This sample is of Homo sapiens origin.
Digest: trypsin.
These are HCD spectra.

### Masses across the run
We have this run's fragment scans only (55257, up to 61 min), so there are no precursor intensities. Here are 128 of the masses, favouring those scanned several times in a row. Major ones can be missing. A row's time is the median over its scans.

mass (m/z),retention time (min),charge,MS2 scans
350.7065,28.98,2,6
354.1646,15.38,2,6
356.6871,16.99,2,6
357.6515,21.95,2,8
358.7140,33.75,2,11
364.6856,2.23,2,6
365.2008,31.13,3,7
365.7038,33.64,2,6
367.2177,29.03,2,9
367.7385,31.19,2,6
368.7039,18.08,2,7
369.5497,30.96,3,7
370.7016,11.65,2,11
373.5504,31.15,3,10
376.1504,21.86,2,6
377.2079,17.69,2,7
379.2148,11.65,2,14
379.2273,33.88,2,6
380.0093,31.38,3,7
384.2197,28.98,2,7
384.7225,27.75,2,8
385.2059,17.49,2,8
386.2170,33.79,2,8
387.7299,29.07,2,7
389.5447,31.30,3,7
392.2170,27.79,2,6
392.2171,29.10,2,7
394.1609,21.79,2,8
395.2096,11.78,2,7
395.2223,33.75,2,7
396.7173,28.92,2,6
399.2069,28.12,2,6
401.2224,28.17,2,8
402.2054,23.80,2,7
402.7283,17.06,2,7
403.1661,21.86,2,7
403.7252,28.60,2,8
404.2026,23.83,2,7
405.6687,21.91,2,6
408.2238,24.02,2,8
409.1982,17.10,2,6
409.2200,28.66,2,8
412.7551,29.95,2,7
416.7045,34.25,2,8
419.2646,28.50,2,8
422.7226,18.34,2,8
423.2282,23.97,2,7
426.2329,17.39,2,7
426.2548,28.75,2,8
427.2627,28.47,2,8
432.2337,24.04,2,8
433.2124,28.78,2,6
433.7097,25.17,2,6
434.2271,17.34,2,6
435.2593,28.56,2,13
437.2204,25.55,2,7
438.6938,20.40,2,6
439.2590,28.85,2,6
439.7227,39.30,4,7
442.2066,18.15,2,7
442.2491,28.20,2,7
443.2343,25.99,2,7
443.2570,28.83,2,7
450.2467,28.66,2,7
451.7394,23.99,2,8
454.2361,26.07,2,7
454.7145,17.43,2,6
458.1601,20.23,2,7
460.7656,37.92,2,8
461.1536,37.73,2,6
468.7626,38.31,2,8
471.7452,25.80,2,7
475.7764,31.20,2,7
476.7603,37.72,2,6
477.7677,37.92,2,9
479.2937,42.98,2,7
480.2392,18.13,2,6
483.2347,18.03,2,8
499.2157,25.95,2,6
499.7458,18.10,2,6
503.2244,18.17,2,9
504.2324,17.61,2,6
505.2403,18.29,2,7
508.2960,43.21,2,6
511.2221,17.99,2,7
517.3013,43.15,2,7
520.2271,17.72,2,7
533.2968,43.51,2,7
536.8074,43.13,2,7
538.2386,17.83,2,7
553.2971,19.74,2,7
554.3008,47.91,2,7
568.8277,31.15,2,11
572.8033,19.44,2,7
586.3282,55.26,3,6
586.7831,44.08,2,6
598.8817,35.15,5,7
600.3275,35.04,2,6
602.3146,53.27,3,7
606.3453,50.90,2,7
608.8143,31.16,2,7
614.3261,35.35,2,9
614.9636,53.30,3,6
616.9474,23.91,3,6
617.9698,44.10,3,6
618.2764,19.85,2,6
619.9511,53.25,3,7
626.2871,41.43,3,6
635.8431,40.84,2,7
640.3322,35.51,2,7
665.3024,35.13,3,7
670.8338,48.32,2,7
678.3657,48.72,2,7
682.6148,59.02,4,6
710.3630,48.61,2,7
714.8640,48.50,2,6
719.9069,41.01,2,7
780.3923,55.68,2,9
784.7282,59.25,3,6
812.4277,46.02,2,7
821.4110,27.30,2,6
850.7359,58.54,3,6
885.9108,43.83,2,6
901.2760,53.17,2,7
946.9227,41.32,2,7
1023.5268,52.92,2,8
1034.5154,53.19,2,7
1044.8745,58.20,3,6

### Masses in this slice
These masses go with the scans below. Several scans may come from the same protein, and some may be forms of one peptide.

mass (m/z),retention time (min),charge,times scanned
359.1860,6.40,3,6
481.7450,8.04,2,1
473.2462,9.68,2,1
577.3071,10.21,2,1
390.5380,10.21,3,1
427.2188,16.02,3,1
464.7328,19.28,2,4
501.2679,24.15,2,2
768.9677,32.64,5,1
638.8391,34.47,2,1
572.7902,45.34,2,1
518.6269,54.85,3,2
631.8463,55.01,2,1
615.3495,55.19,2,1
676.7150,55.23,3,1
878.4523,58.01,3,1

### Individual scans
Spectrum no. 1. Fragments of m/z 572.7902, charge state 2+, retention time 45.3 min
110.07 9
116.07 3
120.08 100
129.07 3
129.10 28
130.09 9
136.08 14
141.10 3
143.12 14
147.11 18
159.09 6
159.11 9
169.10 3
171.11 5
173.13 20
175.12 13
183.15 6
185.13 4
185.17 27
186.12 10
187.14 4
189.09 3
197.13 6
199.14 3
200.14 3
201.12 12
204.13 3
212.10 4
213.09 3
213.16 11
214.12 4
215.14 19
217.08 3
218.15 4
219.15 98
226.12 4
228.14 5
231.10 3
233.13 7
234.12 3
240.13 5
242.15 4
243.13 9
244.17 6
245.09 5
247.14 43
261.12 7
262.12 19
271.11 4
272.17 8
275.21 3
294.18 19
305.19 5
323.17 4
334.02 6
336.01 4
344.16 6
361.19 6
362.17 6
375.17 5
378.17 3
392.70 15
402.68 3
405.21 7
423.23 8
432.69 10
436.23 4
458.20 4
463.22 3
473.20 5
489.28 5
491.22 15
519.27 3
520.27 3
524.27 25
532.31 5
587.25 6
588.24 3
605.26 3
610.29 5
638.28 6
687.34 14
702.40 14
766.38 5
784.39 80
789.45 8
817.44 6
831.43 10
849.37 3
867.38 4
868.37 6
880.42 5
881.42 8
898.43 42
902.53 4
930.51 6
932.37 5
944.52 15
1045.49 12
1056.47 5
Likeliest peptide: VFNPYTEFK
Probability: 99%
Peak identities:
| m/z | ion |
|---|---|
| 120.08 | imm F |
| 219.15 | a2 |
| 784.39 | y6 |
| 247.14 | b2 |
| 898.43 | y7 |
| 129.10 | y1-H2O |
| 524.27 | y4 |
| 294.18 | y2 |
| 262.12 | int. FN |
| 147.11 | y1 |
| 491.22 | int. PYTE |
| 392.70 | y6²⁺ |
| 136.08 | imm Y |
| 687.34 | y5 |
| 1045.49 | y8 |
| 130.09 | y1-NH3 |
| 423.23 | y3 |
| 881.42 | y7-NH3 |
| 405.21 | y3-H2O |
| 261.12 | int. PY |
| 233.13 | int. PY-CO |
| 361.19 | b3 |
| 362.17 | int. PYT |
| 638.28 | int. PYTEF |
| 344.16 | b3-NH3 |
| 766.38 | y6-H2O |
| 880.42 | y7-H2O |
| 375.17 | int. NPY |
| 212.10 | int. NP |
| 231.10 | int. TE |
| 378.17 | int. TEF |
| 234.12 | int. FN-CO |
| 213.09 | int. TE-H2O |

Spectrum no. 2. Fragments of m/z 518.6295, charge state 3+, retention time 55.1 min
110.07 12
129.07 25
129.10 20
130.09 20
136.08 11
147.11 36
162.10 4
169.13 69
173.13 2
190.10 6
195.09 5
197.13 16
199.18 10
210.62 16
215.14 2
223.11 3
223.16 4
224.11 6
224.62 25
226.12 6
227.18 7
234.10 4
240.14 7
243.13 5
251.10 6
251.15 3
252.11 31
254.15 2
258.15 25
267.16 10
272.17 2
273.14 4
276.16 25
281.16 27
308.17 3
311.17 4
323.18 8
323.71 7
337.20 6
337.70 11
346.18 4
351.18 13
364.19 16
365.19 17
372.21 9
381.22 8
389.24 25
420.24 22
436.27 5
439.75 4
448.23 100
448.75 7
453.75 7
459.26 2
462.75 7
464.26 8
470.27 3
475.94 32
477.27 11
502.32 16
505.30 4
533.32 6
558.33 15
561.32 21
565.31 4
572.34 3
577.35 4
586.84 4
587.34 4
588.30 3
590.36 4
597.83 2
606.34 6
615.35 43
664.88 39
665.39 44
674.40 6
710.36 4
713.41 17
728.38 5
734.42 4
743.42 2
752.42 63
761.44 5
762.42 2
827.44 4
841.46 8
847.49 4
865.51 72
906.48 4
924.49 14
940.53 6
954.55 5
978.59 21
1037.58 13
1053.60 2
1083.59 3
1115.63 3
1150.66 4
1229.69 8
Likeliest peptide: GAPVGGHILSYLLEK
Probability: 99%
Peak identities:
| m/z | ion |
|---|---|
| 448.23 | int. PVGGH |
| 865.51 | y7 |
| 169.13 | int. PV-CO |
| 752.42 | y6 |
| 665.39 | y5 |
| 615.35 | y11²⁺ |
| 664.88 | y12²⁺ |
| 147.11 | y1 |
| 475.94 | y13³⁺ |
| 252.11 | int. GGH |
| 276.16 | y2 |
| 258.15 | y2-H2O |
| 389.24 | y3 |
| 129.07 | b2 |
| 978.59 | y8 |
| 561.32 | int. PVGGHI |
| 129.10 | y1-H2O |
| 130.09 | y1-NH3 |
| 713.41 | y13²⁺ |
| 365.19 | int. GGHI |
| 364.19 | int. LSY |
| 502.32 | y4 |
| 197.13 | int. PV |
| 558.33 | y9²⁺ |
| 351.18 | int. VGGH |
| 110.07 | imm H |
| 477.27 | int. ILSY |
| 136.08 | imm Y |
| 199.18 | int. IL-CO |
| 372.21 | y3-NH3 |
| 1229.69 | y11 |
| 227.18 | int. IL |
| 606.34 | y11-H2O²⁺ |
| 251.10 | int. SY |
| 226.12 | b3 |
| 195.09 | int. GH |
| 243.13 | int. LE |
| 346.18 | int. LSY-H2O |
| 311.17 | int. PVGG |
| 734.42 | y6-H2O |
| 847.49 | y7-H2O |
| 223.16 | int. HI-CO |
| 587.34 | y10²⁺ isotope |
| 586.84 | y10²⁺ |
| 223.11 | int. SY-CO |
| 308.17 | int. GHI |
| 251.15 | int. HI |
| 254.15 | int. PVG |
| 215.14 | int. LE-CO |

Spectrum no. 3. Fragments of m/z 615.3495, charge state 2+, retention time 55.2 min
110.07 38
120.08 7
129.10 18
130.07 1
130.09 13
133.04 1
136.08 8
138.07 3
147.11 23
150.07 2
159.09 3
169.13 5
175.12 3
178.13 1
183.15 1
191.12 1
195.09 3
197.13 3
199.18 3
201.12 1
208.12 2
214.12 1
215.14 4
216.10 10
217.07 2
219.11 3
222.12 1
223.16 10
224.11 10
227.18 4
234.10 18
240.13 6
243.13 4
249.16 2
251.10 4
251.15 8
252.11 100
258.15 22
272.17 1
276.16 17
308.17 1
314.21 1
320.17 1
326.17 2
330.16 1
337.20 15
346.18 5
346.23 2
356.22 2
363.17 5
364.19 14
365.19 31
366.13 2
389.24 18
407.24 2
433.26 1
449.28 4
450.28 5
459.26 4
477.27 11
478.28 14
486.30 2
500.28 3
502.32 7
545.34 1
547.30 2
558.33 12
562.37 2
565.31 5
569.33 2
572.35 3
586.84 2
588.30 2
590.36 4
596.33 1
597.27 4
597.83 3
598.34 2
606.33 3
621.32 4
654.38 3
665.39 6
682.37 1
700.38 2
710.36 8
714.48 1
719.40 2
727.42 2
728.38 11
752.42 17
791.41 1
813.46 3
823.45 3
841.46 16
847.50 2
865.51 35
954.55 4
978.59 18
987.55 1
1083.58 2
Compared with scan 2, the neutral mass is about 324.18 Da lighter. The peaks in common include that scan's y3, y4, y5, y6, y7, y8, y9²⁺ and y10²⁺.
Likeliest peptide: GGHILSYLLEK
Probability: 95%
Peak identities:
| m/z | ion |
|---|---|
| 252.11 | b3 |
| 110.07 | imm H |
| 865.51 | y7 |
| 365.19 | b4 |
| 147.11 | y1 |
| 258.15 | y2-H2O |
| 129.10 | y1-H2O |
| 234.10 | b3-H2O |
| 978.59 | y8 |
| 389.24 | y3 |
| 276.16 | y2 |
| 752.42 | y6 |
| 841.46 | b8 |
| 337.20 | a4 |
| 478.28 | b5 |
| 364.19 | int. LSY |
| 130.09 | y1-NH3 |
| 558.33 | y9²⁺ |
| 728.38 | b7 |
| 477.27 | int. ILSY |
| 223.16 | int. HI-CO |
| 224.11 | a3 |
| 710.36 | b7-H2O |
| 251.15 | int. HI |
| 136.08 | imm Y |
| 502.32 | y4 |
| 665.39 | y5 |
| 450.28 | a5 |
| 346.18 | int. LSY-H2O |
| 565.31 | b6 |
| 243.13 | int. LE |
| 954.55 | b9 |
| 227.18 | int. IL |
| 215.14 | int. LE-CO |
| 251.10 | int. SY |
| 199.18 | int. IL-CO |
| 195.09 | int. GH |
| 823.45 | b8-H2O |
| 813.46 | a8 |
| 547.30 | b6-H2O |
| 700.38 | a7 |
| 356.22 | int. LLE |
| 847.50 | y7-H2O |
| 1083.58 | b10 |
| 586.84 | y10²⁺ |
| 308.17 | int. GHI |
| 314.21 | int. ILS |
| 433.26 | y7²⁺ |
| 201.12 | int. LS |

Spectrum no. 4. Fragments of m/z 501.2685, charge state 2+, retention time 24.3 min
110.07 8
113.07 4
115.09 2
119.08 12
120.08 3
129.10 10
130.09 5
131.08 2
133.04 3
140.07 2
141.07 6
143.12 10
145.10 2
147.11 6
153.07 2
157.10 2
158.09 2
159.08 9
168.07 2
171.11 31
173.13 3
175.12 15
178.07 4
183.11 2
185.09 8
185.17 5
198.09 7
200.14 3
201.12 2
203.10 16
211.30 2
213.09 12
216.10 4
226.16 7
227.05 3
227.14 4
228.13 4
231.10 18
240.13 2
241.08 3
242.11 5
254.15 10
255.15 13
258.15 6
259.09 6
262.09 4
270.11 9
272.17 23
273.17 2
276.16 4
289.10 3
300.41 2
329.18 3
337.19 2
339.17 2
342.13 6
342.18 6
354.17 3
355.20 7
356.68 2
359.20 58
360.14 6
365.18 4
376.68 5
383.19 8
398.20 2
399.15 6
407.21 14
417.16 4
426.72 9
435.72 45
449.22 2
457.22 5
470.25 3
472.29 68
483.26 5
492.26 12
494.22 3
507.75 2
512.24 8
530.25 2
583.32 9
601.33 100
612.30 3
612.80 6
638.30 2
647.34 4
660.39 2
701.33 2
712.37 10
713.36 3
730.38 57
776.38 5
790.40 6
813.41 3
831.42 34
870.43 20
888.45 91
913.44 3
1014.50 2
Likeliest peptide: unidentified

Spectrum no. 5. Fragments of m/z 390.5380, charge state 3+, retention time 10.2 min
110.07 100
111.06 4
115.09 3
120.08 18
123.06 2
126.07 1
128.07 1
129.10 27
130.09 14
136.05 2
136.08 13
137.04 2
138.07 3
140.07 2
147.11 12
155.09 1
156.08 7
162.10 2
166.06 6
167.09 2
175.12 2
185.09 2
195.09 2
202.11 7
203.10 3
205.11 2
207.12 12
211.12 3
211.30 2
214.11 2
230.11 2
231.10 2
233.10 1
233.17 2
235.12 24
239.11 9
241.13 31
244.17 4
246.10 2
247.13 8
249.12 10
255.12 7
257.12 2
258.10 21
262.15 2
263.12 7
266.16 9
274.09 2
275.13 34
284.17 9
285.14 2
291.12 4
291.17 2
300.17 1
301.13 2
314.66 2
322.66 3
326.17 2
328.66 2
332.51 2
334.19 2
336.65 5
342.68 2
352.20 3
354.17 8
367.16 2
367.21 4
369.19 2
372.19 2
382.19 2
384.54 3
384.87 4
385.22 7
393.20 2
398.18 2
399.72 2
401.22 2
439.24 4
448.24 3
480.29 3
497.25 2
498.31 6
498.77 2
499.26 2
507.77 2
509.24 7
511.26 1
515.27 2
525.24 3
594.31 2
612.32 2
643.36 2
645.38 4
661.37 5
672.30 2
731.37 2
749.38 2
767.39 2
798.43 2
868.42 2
Likeliest peptide: no peptide assigned

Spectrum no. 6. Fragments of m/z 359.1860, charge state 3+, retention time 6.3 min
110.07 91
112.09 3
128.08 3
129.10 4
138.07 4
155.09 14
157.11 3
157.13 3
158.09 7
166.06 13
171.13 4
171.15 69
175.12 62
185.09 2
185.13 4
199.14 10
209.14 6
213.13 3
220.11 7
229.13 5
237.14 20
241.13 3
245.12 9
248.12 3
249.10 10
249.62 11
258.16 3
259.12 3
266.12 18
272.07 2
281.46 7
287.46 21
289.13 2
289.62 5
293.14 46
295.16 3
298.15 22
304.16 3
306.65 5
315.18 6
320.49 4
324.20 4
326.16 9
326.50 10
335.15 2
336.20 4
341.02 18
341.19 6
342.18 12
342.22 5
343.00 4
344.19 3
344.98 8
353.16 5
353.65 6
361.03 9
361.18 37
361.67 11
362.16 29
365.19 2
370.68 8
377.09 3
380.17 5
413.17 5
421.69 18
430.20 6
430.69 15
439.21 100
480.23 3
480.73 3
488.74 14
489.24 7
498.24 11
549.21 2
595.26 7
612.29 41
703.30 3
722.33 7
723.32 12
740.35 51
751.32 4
Likeliest peptide: VVHQNHGER
Probability: 99%
Peak identities:
| m/z | ion |
|---|---|
| 439.21 | y7²⁺ |
| 110.07 | imm H |
| 171.15 | a2 |
| 175.12 | y1 |
| 740.35 | y6 |
| 293.14 | y7³⁺ |
| 612.29 | y5 |
| 361.18 | y3 |
| 362.16 | y6-NH3²⁺ |
| 237.14 | int. VH |
| 266.12 | int. HQ |
| 430.69 | y7-NH3²⁺ |
| 488.74 | y8²⁺ |
| 723.32 | y6-NH3 |
| 498.24 | y4 |
| 249.62 | y4²⁺ |
| 361.67 | y6-H2O²⁺ |
| 199.14 | b2 |
| 370.68 | y6²⁺ |
| 158.09 | y1-NH3 |
| 722.33 | y6-H2O |
| 595.26 | y5-NH3 |
| 209.14 | int. VH-CO |
| 430.20 | y7-H2O²⁺ |
| 306.65 | y5²⁺ |
| 380.17 | int. HQN |
| 336.20 | b3 |
| 304.16 | y2 |
| 157.11 | y1-H2O |
| 480.23 | y4-H2O |
| 112.09 | imm R-NH3 |
| 365.19 | int. VHQ |

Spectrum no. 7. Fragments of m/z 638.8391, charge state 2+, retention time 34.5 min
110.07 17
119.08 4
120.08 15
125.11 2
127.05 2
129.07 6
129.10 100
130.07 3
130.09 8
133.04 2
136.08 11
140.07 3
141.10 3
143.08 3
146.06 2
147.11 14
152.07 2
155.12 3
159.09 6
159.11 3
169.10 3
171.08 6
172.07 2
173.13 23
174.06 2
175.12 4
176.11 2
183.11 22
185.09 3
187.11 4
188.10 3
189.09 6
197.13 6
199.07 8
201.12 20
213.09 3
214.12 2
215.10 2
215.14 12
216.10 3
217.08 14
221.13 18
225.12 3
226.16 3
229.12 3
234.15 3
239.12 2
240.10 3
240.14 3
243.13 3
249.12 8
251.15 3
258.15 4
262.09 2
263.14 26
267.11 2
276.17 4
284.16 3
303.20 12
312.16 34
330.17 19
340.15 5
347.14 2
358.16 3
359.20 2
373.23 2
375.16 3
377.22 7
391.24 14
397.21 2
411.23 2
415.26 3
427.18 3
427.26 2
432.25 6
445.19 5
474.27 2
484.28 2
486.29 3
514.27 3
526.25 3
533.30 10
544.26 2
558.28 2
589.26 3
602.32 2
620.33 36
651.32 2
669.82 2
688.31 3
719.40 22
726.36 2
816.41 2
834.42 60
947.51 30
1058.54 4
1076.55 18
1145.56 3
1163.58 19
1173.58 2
Likeliest peptide: LSEIDVSSE[Methyl]GVK
Probability: 55%
Peak identities:
| m/z | ion |
|---|---|
| 129.10 | y1-H2O |
| 834.42 | y8 |
| 620.33 | y6 |
| 312.16 | b3-H2O |
| 947.51 | y9 |
| 173.13 | a2 |
| 183.11 | b2-H2O |
| 719.40 | y7 |
| 201.12 | b2 |
| 1163.58 | y11 |
| 330.17 | b3 |
| 1076.55 | y10 |
| 147.11 | y1 |
| 217.08 | int. SE |
| 303.20 | y3 |
| 215.14 | int. EI-CO |
| 533.30 | y5 |
| 130.09 | y1-NH3 |
| 199.07 | int. SE-H2O |
| 189.09 | int. SE-CO |
| 340.15 | int. EID-H2O |
| 445.19 | int. SEID |
| 187.11 | int. VS |
| 1058.54 | y10-H2O |
| 243.13 | int. EI |
| 1145.56 | y11-H2O |
| 225.12 | int. EI-H2O |
| 229.12 | int. ID |
| 169.10 | int. VS-H2O |
| 159.11 | int. VS-CO |
| 358.16 | int. EID |
| 816.41 | y8-H2O |
| 215.10 | int. DV |
| 558.28 | b5 |
| 602.32 | y6-H2O |

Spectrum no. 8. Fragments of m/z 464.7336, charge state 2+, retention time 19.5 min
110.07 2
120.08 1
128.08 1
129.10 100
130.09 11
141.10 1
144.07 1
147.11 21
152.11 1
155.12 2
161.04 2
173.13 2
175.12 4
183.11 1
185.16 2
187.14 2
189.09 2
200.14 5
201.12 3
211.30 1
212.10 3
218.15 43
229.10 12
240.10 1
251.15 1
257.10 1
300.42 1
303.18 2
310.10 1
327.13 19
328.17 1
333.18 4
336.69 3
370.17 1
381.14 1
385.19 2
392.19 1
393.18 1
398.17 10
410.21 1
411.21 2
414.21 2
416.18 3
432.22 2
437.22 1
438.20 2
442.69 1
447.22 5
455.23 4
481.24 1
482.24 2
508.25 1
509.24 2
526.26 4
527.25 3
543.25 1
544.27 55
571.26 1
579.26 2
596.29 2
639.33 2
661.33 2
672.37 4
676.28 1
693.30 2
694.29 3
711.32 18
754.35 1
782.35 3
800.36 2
Likeliest peptide: C[Pyro-carbamidomethyl]IKPNDAK
Probability: 75%
Peak identities:
| m/z | ion |
|---|---|
| 129.10 | y1-H2O |
| 544.27 | y5 |
| 218.15 | y2 |
| 147.11 | y1 |
| 327.13 | int. PND |
| 711.32 | b6 |
| 229.10 | a2 |
| 130.09 | y1-NH3 |
| 398.17 | int. PNDA |
| 200.14 | y2-H2O |
| 447.22 | y4 |
| 672.37 | y6 |
| 333.18 | y3 |
| 455.23 | int. KPND |
| 526.26 | y5-H2O |
| 694.29 | b6-NH3 |
| 336.69 | y6²⁺ |
| 212.10 | int. PN |
| 201.12 | y2-NH3 |
| 782.35 | b7 |
| 527.25 | y5-NH3 |
| 385.19 | b3 |
| 596.29 | b5 |
| 482.24 | b4 |
| 693.30 | b6-H2O |
| 579.26 | b5-NH3 |
| 257.10 | b2 |
| 754.35 | a7 |
| 328.17 | y6-NH3²⁺ |

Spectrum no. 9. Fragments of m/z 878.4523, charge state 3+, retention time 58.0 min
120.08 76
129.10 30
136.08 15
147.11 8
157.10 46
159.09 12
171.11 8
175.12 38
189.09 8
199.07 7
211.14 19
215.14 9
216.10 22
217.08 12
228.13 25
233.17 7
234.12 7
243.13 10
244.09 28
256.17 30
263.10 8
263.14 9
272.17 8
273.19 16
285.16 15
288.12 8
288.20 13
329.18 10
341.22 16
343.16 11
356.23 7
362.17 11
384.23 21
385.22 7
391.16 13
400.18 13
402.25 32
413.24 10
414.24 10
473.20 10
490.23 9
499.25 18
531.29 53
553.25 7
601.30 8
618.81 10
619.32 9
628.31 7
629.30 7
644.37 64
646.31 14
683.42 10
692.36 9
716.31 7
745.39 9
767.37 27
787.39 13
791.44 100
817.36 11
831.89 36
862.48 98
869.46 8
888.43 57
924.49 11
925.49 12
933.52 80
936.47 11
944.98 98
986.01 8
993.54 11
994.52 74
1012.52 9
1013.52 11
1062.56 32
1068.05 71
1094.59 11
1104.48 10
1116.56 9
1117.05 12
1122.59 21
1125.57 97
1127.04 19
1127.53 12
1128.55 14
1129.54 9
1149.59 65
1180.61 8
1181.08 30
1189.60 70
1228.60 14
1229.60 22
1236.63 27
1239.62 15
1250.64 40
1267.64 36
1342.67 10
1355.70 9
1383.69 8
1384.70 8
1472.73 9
Likeliest peptide: VGVQDFVLLENFTSEAAFIENLR + a sodium ion in place of a proton (+21.982 Da) (site open)
Probability: 90%
Peak identities:
| m/z | ion |
|---|---|
| 791.44 | y6 |
| 944.98 | y16²⁺ |
| 862.48 | y7 |
| 1125.57 | y19²⁺ |
| 933.52 | y8 |
| 120.08 | imm F |
| 994.52 | y17²⁺ |
| 1068.05 | y18²⁺ |
| 1189.60 | y20²⁺ |
| 1149.59 | y10 |
| 644.37 | y5 |
| 888.43 | y15²⁺ |
| 531.29 | y4 |
| 157.10 | b2 |
| 1250.64 | y11 |
| 175.12 | y1 |
| 831.89 | y14²⁺ |
| 1267.64 | y22²⁺ |
| 402.25 | y3 |
| 1062.56 | y9 |
| 256.17 | b3 |
| 1181.08 | y20-NH3²⁺ |
| 129.10 | a2 |
| 244.09 | int. QD |
| 1236.63 | b11 |
| 228.13 | int. VQ |
| 216.10 | int. QD-CO |
| 1122.59 | b10 |
| 384.23 | b4 |
| 499.25 | b5 |
| 285.16 | int. GVQ |
| 288.20 | y2 |
| 391.16 | int. QDF |
| 217.08 | int. SE |
| 1117.05 | y19-NH3²⁺ |
| 362.17 | int. DFV |
| 343.16 | int. VQD |
| 936.47 | y16-NH3²⁺ |
| 1094.59 | a10 |
| 243.13 | int. IE |
| 1355.70 | a12 |
| 490.23 | int. VQDF |
| 745.39 | b7 |
| 1116.56 | y19-H2O²⁺ |
| 215.14 | int. IE-CO |
| 288.12 | int. SEA |
| 1384.70 | b12 isotope |
| 189.09 | int. TS |
| 1383.69 | b12 |
| 263.10 | int. DF |
| 628.31 | b6-H2O |
| 385.22 | y3-NH3 |
| 356.23 | a4 |
| 199.07 | int. SE-H2O |

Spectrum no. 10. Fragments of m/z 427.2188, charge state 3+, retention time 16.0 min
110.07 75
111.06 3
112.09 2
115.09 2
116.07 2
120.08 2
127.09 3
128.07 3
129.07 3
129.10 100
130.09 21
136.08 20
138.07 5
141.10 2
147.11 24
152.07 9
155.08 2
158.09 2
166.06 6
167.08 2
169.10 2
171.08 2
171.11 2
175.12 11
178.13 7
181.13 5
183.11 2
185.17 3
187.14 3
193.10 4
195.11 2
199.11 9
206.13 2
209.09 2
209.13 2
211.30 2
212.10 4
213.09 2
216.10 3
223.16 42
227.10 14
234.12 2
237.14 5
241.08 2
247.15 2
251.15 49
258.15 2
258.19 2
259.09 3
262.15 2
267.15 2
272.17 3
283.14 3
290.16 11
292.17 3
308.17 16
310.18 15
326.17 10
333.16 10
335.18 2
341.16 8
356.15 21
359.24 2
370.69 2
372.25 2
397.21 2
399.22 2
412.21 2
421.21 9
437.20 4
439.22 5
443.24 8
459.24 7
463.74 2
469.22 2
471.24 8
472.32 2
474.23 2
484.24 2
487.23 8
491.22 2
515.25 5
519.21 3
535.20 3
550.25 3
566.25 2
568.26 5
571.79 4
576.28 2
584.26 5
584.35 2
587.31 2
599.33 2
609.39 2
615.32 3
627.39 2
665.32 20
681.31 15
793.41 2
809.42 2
Likeliest peptide: no reliable match

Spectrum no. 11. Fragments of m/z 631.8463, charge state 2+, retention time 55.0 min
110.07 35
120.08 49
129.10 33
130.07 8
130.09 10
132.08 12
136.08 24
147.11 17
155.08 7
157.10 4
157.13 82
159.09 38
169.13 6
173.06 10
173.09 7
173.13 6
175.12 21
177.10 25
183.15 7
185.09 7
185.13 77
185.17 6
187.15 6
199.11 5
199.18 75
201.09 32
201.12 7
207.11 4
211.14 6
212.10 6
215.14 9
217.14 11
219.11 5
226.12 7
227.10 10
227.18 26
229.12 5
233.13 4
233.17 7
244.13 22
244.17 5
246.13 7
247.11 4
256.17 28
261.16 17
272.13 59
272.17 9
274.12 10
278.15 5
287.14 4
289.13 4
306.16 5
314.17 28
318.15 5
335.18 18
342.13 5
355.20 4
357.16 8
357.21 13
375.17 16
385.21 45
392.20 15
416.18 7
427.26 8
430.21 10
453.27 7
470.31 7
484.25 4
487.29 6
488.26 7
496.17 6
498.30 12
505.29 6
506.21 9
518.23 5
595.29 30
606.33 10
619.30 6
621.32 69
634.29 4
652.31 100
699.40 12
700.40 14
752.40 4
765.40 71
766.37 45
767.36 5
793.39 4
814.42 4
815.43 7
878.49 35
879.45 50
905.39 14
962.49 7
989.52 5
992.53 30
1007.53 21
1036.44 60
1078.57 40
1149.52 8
Likeliest peptide: ALAELLGPYGMK
Probability: 99%
Peak identities:
| m/z | ion |
|---|---|
| 652.31 | y6 |
| 157.13 | a2 |
| 185.13 | b2 |
| 765.40 | y7 |
| 385.21 | b4 |
| 1078.57 | y10 |
| 878.49 | y8 |
| 129.10 | y1-H2O |
| 595.29 | y5 |
| 314.17 | int. LAE |
| 256.17 | b3 |
| 136.08 | imm Y |
| 1007.53 | y9 |
| 335.18 | y3 |
| 147.11 | y1 |
| 375.17 | int. GPYG |
| 357.21 | a4 |
| 498.30 | b5 |
| 130.09 | y1-NH3 |
| 427.26 | int. LAEL |
| 278.15 | y2 |
| 989.52 | y9-H2O |
| 318.15 | y3-NH3 |

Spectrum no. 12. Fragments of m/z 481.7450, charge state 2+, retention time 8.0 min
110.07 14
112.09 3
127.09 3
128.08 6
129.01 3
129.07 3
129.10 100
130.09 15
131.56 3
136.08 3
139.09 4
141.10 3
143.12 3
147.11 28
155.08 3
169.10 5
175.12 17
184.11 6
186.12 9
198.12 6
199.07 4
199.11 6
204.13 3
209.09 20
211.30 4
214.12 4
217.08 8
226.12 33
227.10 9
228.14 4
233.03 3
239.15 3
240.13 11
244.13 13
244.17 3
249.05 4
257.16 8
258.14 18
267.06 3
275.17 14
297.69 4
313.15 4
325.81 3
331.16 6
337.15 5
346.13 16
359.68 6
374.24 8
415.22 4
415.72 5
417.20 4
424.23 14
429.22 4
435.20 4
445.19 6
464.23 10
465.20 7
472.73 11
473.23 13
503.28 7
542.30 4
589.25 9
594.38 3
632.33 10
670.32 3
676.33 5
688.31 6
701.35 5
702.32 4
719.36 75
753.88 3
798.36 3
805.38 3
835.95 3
Likeliest peptide: DKSEEVQK
Probability: 99%
Peak identities:
| m/z | ion |
|---|---|
| 129.10 | y1-H2O |
| 719.36 | y6 |
| 226.12 | b2-H2O |
| 147.11 | y1 |
| 258.14 | y2-NH3 |
| 346.13 | int. SEE |
| 130.09 | y1-NH3 |
| 424.23 | y7²⁺ |
| 275.17 | y2 |
| 473.23 | parent-NH3²⁺ |
| 244.13 | b2 |
| 632.33 | y5 |
| 589.25 | b5 |
| 227.10 | b2-NH3 |
| 217.08 | int. SE |
| 374.24 | y3 |
| 257.16 | y2-H2O |
| 503.28 | y4 |
| 688.31 | b6 |
| 331.16 | b3 |
| 701.35 | y6-H2O |
| 415.72 | y7-NH3²⁺ |
| 415.22 | y7-H2O²⁺ |
| 228.14 | int. VQ |
| 313.15 | b3-H2O |
| 199.07 | int. SE-H2O |
| 798.36 | b7-H2O |

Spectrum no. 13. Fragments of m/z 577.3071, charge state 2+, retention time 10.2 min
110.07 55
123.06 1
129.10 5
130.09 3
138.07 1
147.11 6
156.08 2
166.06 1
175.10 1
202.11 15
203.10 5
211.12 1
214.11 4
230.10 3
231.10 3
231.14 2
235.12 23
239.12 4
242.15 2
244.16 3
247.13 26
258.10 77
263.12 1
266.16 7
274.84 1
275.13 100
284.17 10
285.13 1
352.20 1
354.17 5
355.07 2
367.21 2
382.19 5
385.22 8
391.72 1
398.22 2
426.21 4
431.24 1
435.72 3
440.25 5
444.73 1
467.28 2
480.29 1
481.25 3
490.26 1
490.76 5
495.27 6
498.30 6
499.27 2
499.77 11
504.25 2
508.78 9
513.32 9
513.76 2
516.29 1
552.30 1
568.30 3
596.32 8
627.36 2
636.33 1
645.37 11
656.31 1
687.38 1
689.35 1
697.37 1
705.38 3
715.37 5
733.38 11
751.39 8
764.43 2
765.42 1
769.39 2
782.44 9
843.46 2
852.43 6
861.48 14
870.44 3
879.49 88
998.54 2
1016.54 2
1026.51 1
Likeliest peptide: HHPHFLTHK
Probability: 99%
Peak identities:
| m/z | ion |
|---|---|
| 275.13 | b2 |
| 879.49 | y7 |
| 110.07 | imm H |
| 247.13 | a2 |
| 235.12 | int. HP |
| 861.48 | y7-H2O |
| 733.38 | int. PHFLTH |
| 499.77 | y8-H2O²⁺ |
| 645.37 | y5 |
| 284.17 | y2 |
| 508.78 | y8²⁺ |
| 782.44 | y6 |
| 751.39 | b6-H2O |
| 596.32 | int. PHFLT |
| 385.22 | y3 |
| 266.16 | y2-H2O |
| 498.30 | y4 |
| 495.27 | int. PHFL |
| 147.11 | y1 |
| 852.43 | b7-H2O |
| 129.10 | y1-H2O |
| 382.19 | int. PHF |
| 354.17 | b3-H2O |
| 440.25 | y7²⁺ |
| 239.12 | int. TH |
| 568.30 | parent-H2O²⁺ |
| 870.44 | b7 |
| 130.09 | y1-NH3 |
| 435.72 | b7²⁺ |
| 764.43 | y6-H2O |
| 769.39 | b6 |
| 499.27 | int. HFLT |
| 998.54 | y8-H2O |
| 1016.54 | y8 |
| 504.25 | b8²⁺ |
| 367.21 | y3-H2O |
| 627.36 | y5-H2O |
| 398.22 | int. HFL |
| 391.72 | y6²⁺ |
| 656.31 | b5 |
| 480.29 | y4-H2O |
| 431.24 | y7-H2O²⁺ |
| 285.13 | int. HF |
| 352.20 | int. LTH |
| 211.12 | int. TH-CO |

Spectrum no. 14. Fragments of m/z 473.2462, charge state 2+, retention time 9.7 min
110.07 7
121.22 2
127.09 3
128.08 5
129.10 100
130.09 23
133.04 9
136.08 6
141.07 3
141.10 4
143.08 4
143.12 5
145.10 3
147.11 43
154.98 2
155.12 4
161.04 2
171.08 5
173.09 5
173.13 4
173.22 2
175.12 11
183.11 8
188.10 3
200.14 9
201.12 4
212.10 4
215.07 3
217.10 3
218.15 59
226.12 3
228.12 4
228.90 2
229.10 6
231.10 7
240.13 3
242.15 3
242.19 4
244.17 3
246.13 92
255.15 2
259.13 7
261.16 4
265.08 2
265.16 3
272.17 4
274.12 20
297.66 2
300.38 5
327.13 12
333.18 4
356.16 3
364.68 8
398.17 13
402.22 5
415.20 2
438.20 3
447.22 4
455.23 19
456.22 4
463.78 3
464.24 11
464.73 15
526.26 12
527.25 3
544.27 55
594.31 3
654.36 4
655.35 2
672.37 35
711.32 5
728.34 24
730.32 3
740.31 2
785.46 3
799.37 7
Likeliest peptide: C[Carbamidomethyl]IKPNDAK
Probability: 99%
Peak identities:
| m/z | ion |
|---|---|
| 129.10 | y1-H2O |
| 246.13 | a2 |
| 218.15 | y2 |
| 544.27 | y5 |
| 147.11 | y1 |
| 672.37 | y6 |
| 728.34 | b6 |
| 130.09 | y1-NH3 |
| 274.12 | b2 |
| 455.23 | int. KPND |
| 464.73 | parent-NH3²⁺ |
| 398.17 | int. PNDA |
| 327.13 | int. PND |
| 526.26 | y5-H2O |
| 464.24 | parent-H2O²⁺ |
| 200.14 | y2-H2O |
| 133.04 | a1 |
| 364.68 | b6²⁺ |
| 799.37 | b7 |
| 711.32 | b6-NH3 |
| 402.22 | b3 |
| 201.12 | y2-NH3 |
| 242.19 | int. IK |
| 654.36 | y6-H2O |
| 333.18 | y3 |
| 447.22 | y4 |
| 212.10 | int. PN |
| 785.46 | y7 |
| 527.25 | y5-NH3 |
| 356.16 | b6-NH3²⁺ |
| 655.35 | y6-NH3 |

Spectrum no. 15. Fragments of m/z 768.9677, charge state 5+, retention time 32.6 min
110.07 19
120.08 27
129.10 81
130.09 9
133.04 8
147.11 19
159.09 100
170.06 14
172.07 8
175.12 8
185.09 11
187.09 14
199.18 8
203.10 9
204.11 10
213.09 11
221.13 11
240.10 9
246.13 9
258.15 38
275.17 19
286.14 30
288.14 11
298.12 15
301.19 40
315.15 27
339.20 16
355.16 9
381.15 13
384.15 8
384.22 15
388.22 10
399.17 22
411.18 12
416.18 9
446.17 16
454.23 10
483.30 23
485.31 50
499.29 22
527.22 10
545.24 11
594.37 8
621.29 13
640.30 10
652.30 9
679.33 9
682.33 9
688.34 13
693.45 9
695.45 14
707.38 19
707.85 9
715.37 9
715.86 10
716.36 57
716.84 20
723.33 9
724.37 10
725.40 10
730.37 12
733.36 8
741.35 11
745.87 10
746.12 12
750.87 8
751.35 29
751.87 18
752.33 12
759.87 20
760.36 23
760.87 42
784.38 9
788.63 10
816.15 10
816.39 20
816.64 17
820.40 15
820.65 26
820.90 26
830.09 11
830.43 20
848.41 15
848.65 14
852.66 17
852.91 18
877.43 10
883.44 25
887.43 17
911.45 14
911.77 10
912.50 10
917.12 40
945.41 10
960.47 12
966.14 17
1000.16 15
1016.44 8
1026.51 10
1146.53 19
Likeliest peptide: ETWQQGNTFTC[Carbamidomethyl]SVLHEGLHNHHTEK[Carbamidomethyl]SLSHSPGK
Probability: 15%
Competing matches: ETWQQGNTFTC[Carbamidomethyl]SVLHEGLH[Carbamidomethyl]NHHTEKSLSHSPGK 5%; ETWQQGNTFTC[Carbamidomethyl]SVLHEGLHNH[Carbamidomethyl]HTEKSLSHSPGK 5%; ETWQQGNTFTC[Carbamidomethyl]SVLHEGLHNHH[Carbamidomethyl]TEKSLSHSPGK 5%
Same sequence; the site is what is uncertain.
Peak identities for the first candidate:
| m/z | ion |
|---|---|
| 159.09 | imm W |
| 129.10 | y1-H2O |
| 917.12 | y24³⁺ |
| 301.19 | y3 |
| 120.08 | imm F |
| 883.44 | y23³⁺ |
| 399.17 | b3-H2O |
| 830.43 | y22³⁺ isotope |
| 147.11 | y1 |
| 707.38 | y7-H2O |
| 110.07 | imm H |
| 966.14 | y25³⁺ |
| 730.37 | y19³⁺ |
| 830.09 | y22³⁺ |
| 545.24 | b4 |
| 213.09 | b2-H2O |
| 725.40 | y7 |
| 1026.51 | y18²⁺ |
| 945.41 | b8 |
| 527.22 | b4-H2O |
| 388.22 | y4 |
| 203.10 | a2 |
| 130.09 | y1-NH3 |
| 133.04 | imm C(cam) |

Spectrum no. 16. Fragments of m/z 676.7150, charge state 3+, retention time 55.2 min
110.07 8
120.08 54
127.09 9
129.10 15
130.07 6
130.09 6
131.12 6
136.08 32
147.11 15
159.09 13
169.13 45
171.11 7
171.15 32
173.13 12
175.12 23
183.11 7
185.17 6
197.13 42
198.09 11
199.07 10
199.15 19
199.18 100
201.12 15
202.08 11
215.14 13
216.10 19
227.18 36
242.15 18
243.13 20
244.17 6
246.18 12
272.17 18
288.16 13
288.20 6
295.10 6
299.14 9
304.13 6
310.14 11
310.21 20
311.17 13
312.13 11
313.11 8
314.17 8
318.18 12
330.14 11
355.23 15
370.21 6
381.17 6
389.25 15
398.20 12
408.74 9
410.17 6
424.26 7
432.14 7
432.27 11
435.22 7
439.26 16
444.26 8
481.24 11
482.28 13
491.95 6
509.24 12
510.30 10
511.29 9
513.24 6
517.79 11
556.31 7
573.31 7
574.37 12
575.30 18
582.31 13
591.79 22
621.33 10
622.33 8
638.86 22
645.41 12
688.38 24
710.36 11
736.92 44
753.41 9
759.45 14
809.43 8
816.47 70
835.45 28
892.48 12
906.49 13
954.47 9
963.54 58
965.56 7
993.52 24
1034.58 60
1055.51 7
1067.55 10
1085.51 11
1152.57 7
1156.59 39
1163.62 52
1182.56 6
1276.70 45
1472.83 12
Likeliest peptide: LLQSNPVLEAFGNAK[Carbamidomethyl]TLR
Probability: 90%
Peak identities:
| m/z | ion |
|---|---|
| 199.18 | a2 |
| 816.47 | y7 |
| 1034.58 | y9 |
| 963.54 | y8 |
| 120.08 | imm F |
| 1163.62 | y10 |
| 169.13 | int. PV-CO |
| 1276.70 | y11 |
| 736.92 | y13²⁺ |
| 197.13 | int. PV |
| 227.18 | b2 |
| 688.38 | y12²⁺ |
| 175.12 | y1 |
| 638.86 | y11²⁺ |
| 310.21 | int. PVL |
| 243.13 | int. LE |
| 216.10 | int. QS |
| 242.15 | int. LQ |
| 439.26 | int. PVLE |
| 389.25 | y3 |
| 355.23 | b3 |
| 759.45 | y6 |
| 482.28 | y8²⁺ |
| 582.31 | y10²⁺ |
| 215.14 | int. TL |
| 311.17 | int. NPV |
| 398.20 | int. SNPV |
| 892.48 | y16-H2O²⁺ |
| 645.41 | y5 |
| 574.37 | y4 |
| 1472.83 | y13 |
| 198.09 | int. QS-H2O |
| 517.79 | y9²⁺ |
| 202.08 | int. SN |
| 408.74 | y7²⁺ |
| 299.14 | int. SNP |
| 314.17 | int. LEA |
| 573.31 | y10-H2O²⁺ |
| 424.26 | b4-H2O |
| 556.31 | b5 |
| 288.20 | y2 |

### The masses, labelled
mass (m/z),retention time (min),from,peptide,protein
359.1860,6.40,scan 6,VVHQNHGER,MYO1C
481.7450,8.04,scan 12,DKSEEVQK,DSP
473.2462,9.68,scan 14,C[Carbamidomethyl]IKPNDAK,MYO1C
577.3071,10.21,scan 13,HHPHFLTHK,MYO1C
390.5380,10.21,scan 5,unlabelled,-
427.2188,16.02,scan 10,unlabelled,-
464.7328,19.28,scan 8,C[Pyro-carbamidomethyl]IKPNDAK (uncertain),"MYO1C, if the peptide is right"
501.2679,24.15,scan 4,unlabelled,-
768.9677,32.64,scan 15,ETWQQGNTFTC[Carbamidomethyl]SVLHEGLHNHHTEK[Carbamidomethyl]SLSHSPGK (only a guess),-
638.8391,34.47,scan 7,LSEIDVSSE[Methyl]GVK (uncertain),"EFHD2, if the peptide is right"
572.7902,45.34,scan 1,VFNPYTEFK,EFHD2
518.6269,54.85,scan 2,GAPVGGHILSYLLEK,MYO1C
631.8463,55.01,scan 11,ALAELLGPYGMK,NCKAP1L
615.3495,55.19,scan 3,GGHILSYLLEK,MYO1C (or a close relative)
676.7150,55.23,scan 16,LLQSNPVLEAFGNAK[Carbamidomethyl]TLR,MYO1C (or a close relative)
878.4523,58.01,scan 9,VGVQDFVLLENFTSEAAFIENLR with a sodium ion in place of a proton (+21.982 Da); the site is not settled,MYO1C

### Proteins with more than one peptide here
- Scans 2, 3, 6, 9, 13, 14 and 16: 7 peptides of Unconventional myosin-Ic (MYO1C, O00159). These scans cover residues 46-68, 174-191, 210-224, 227-235, 519-527 and 625-632 of its 1063 residues. 2 of the peptides could also come from a close relative. Scan 8 may belong here too.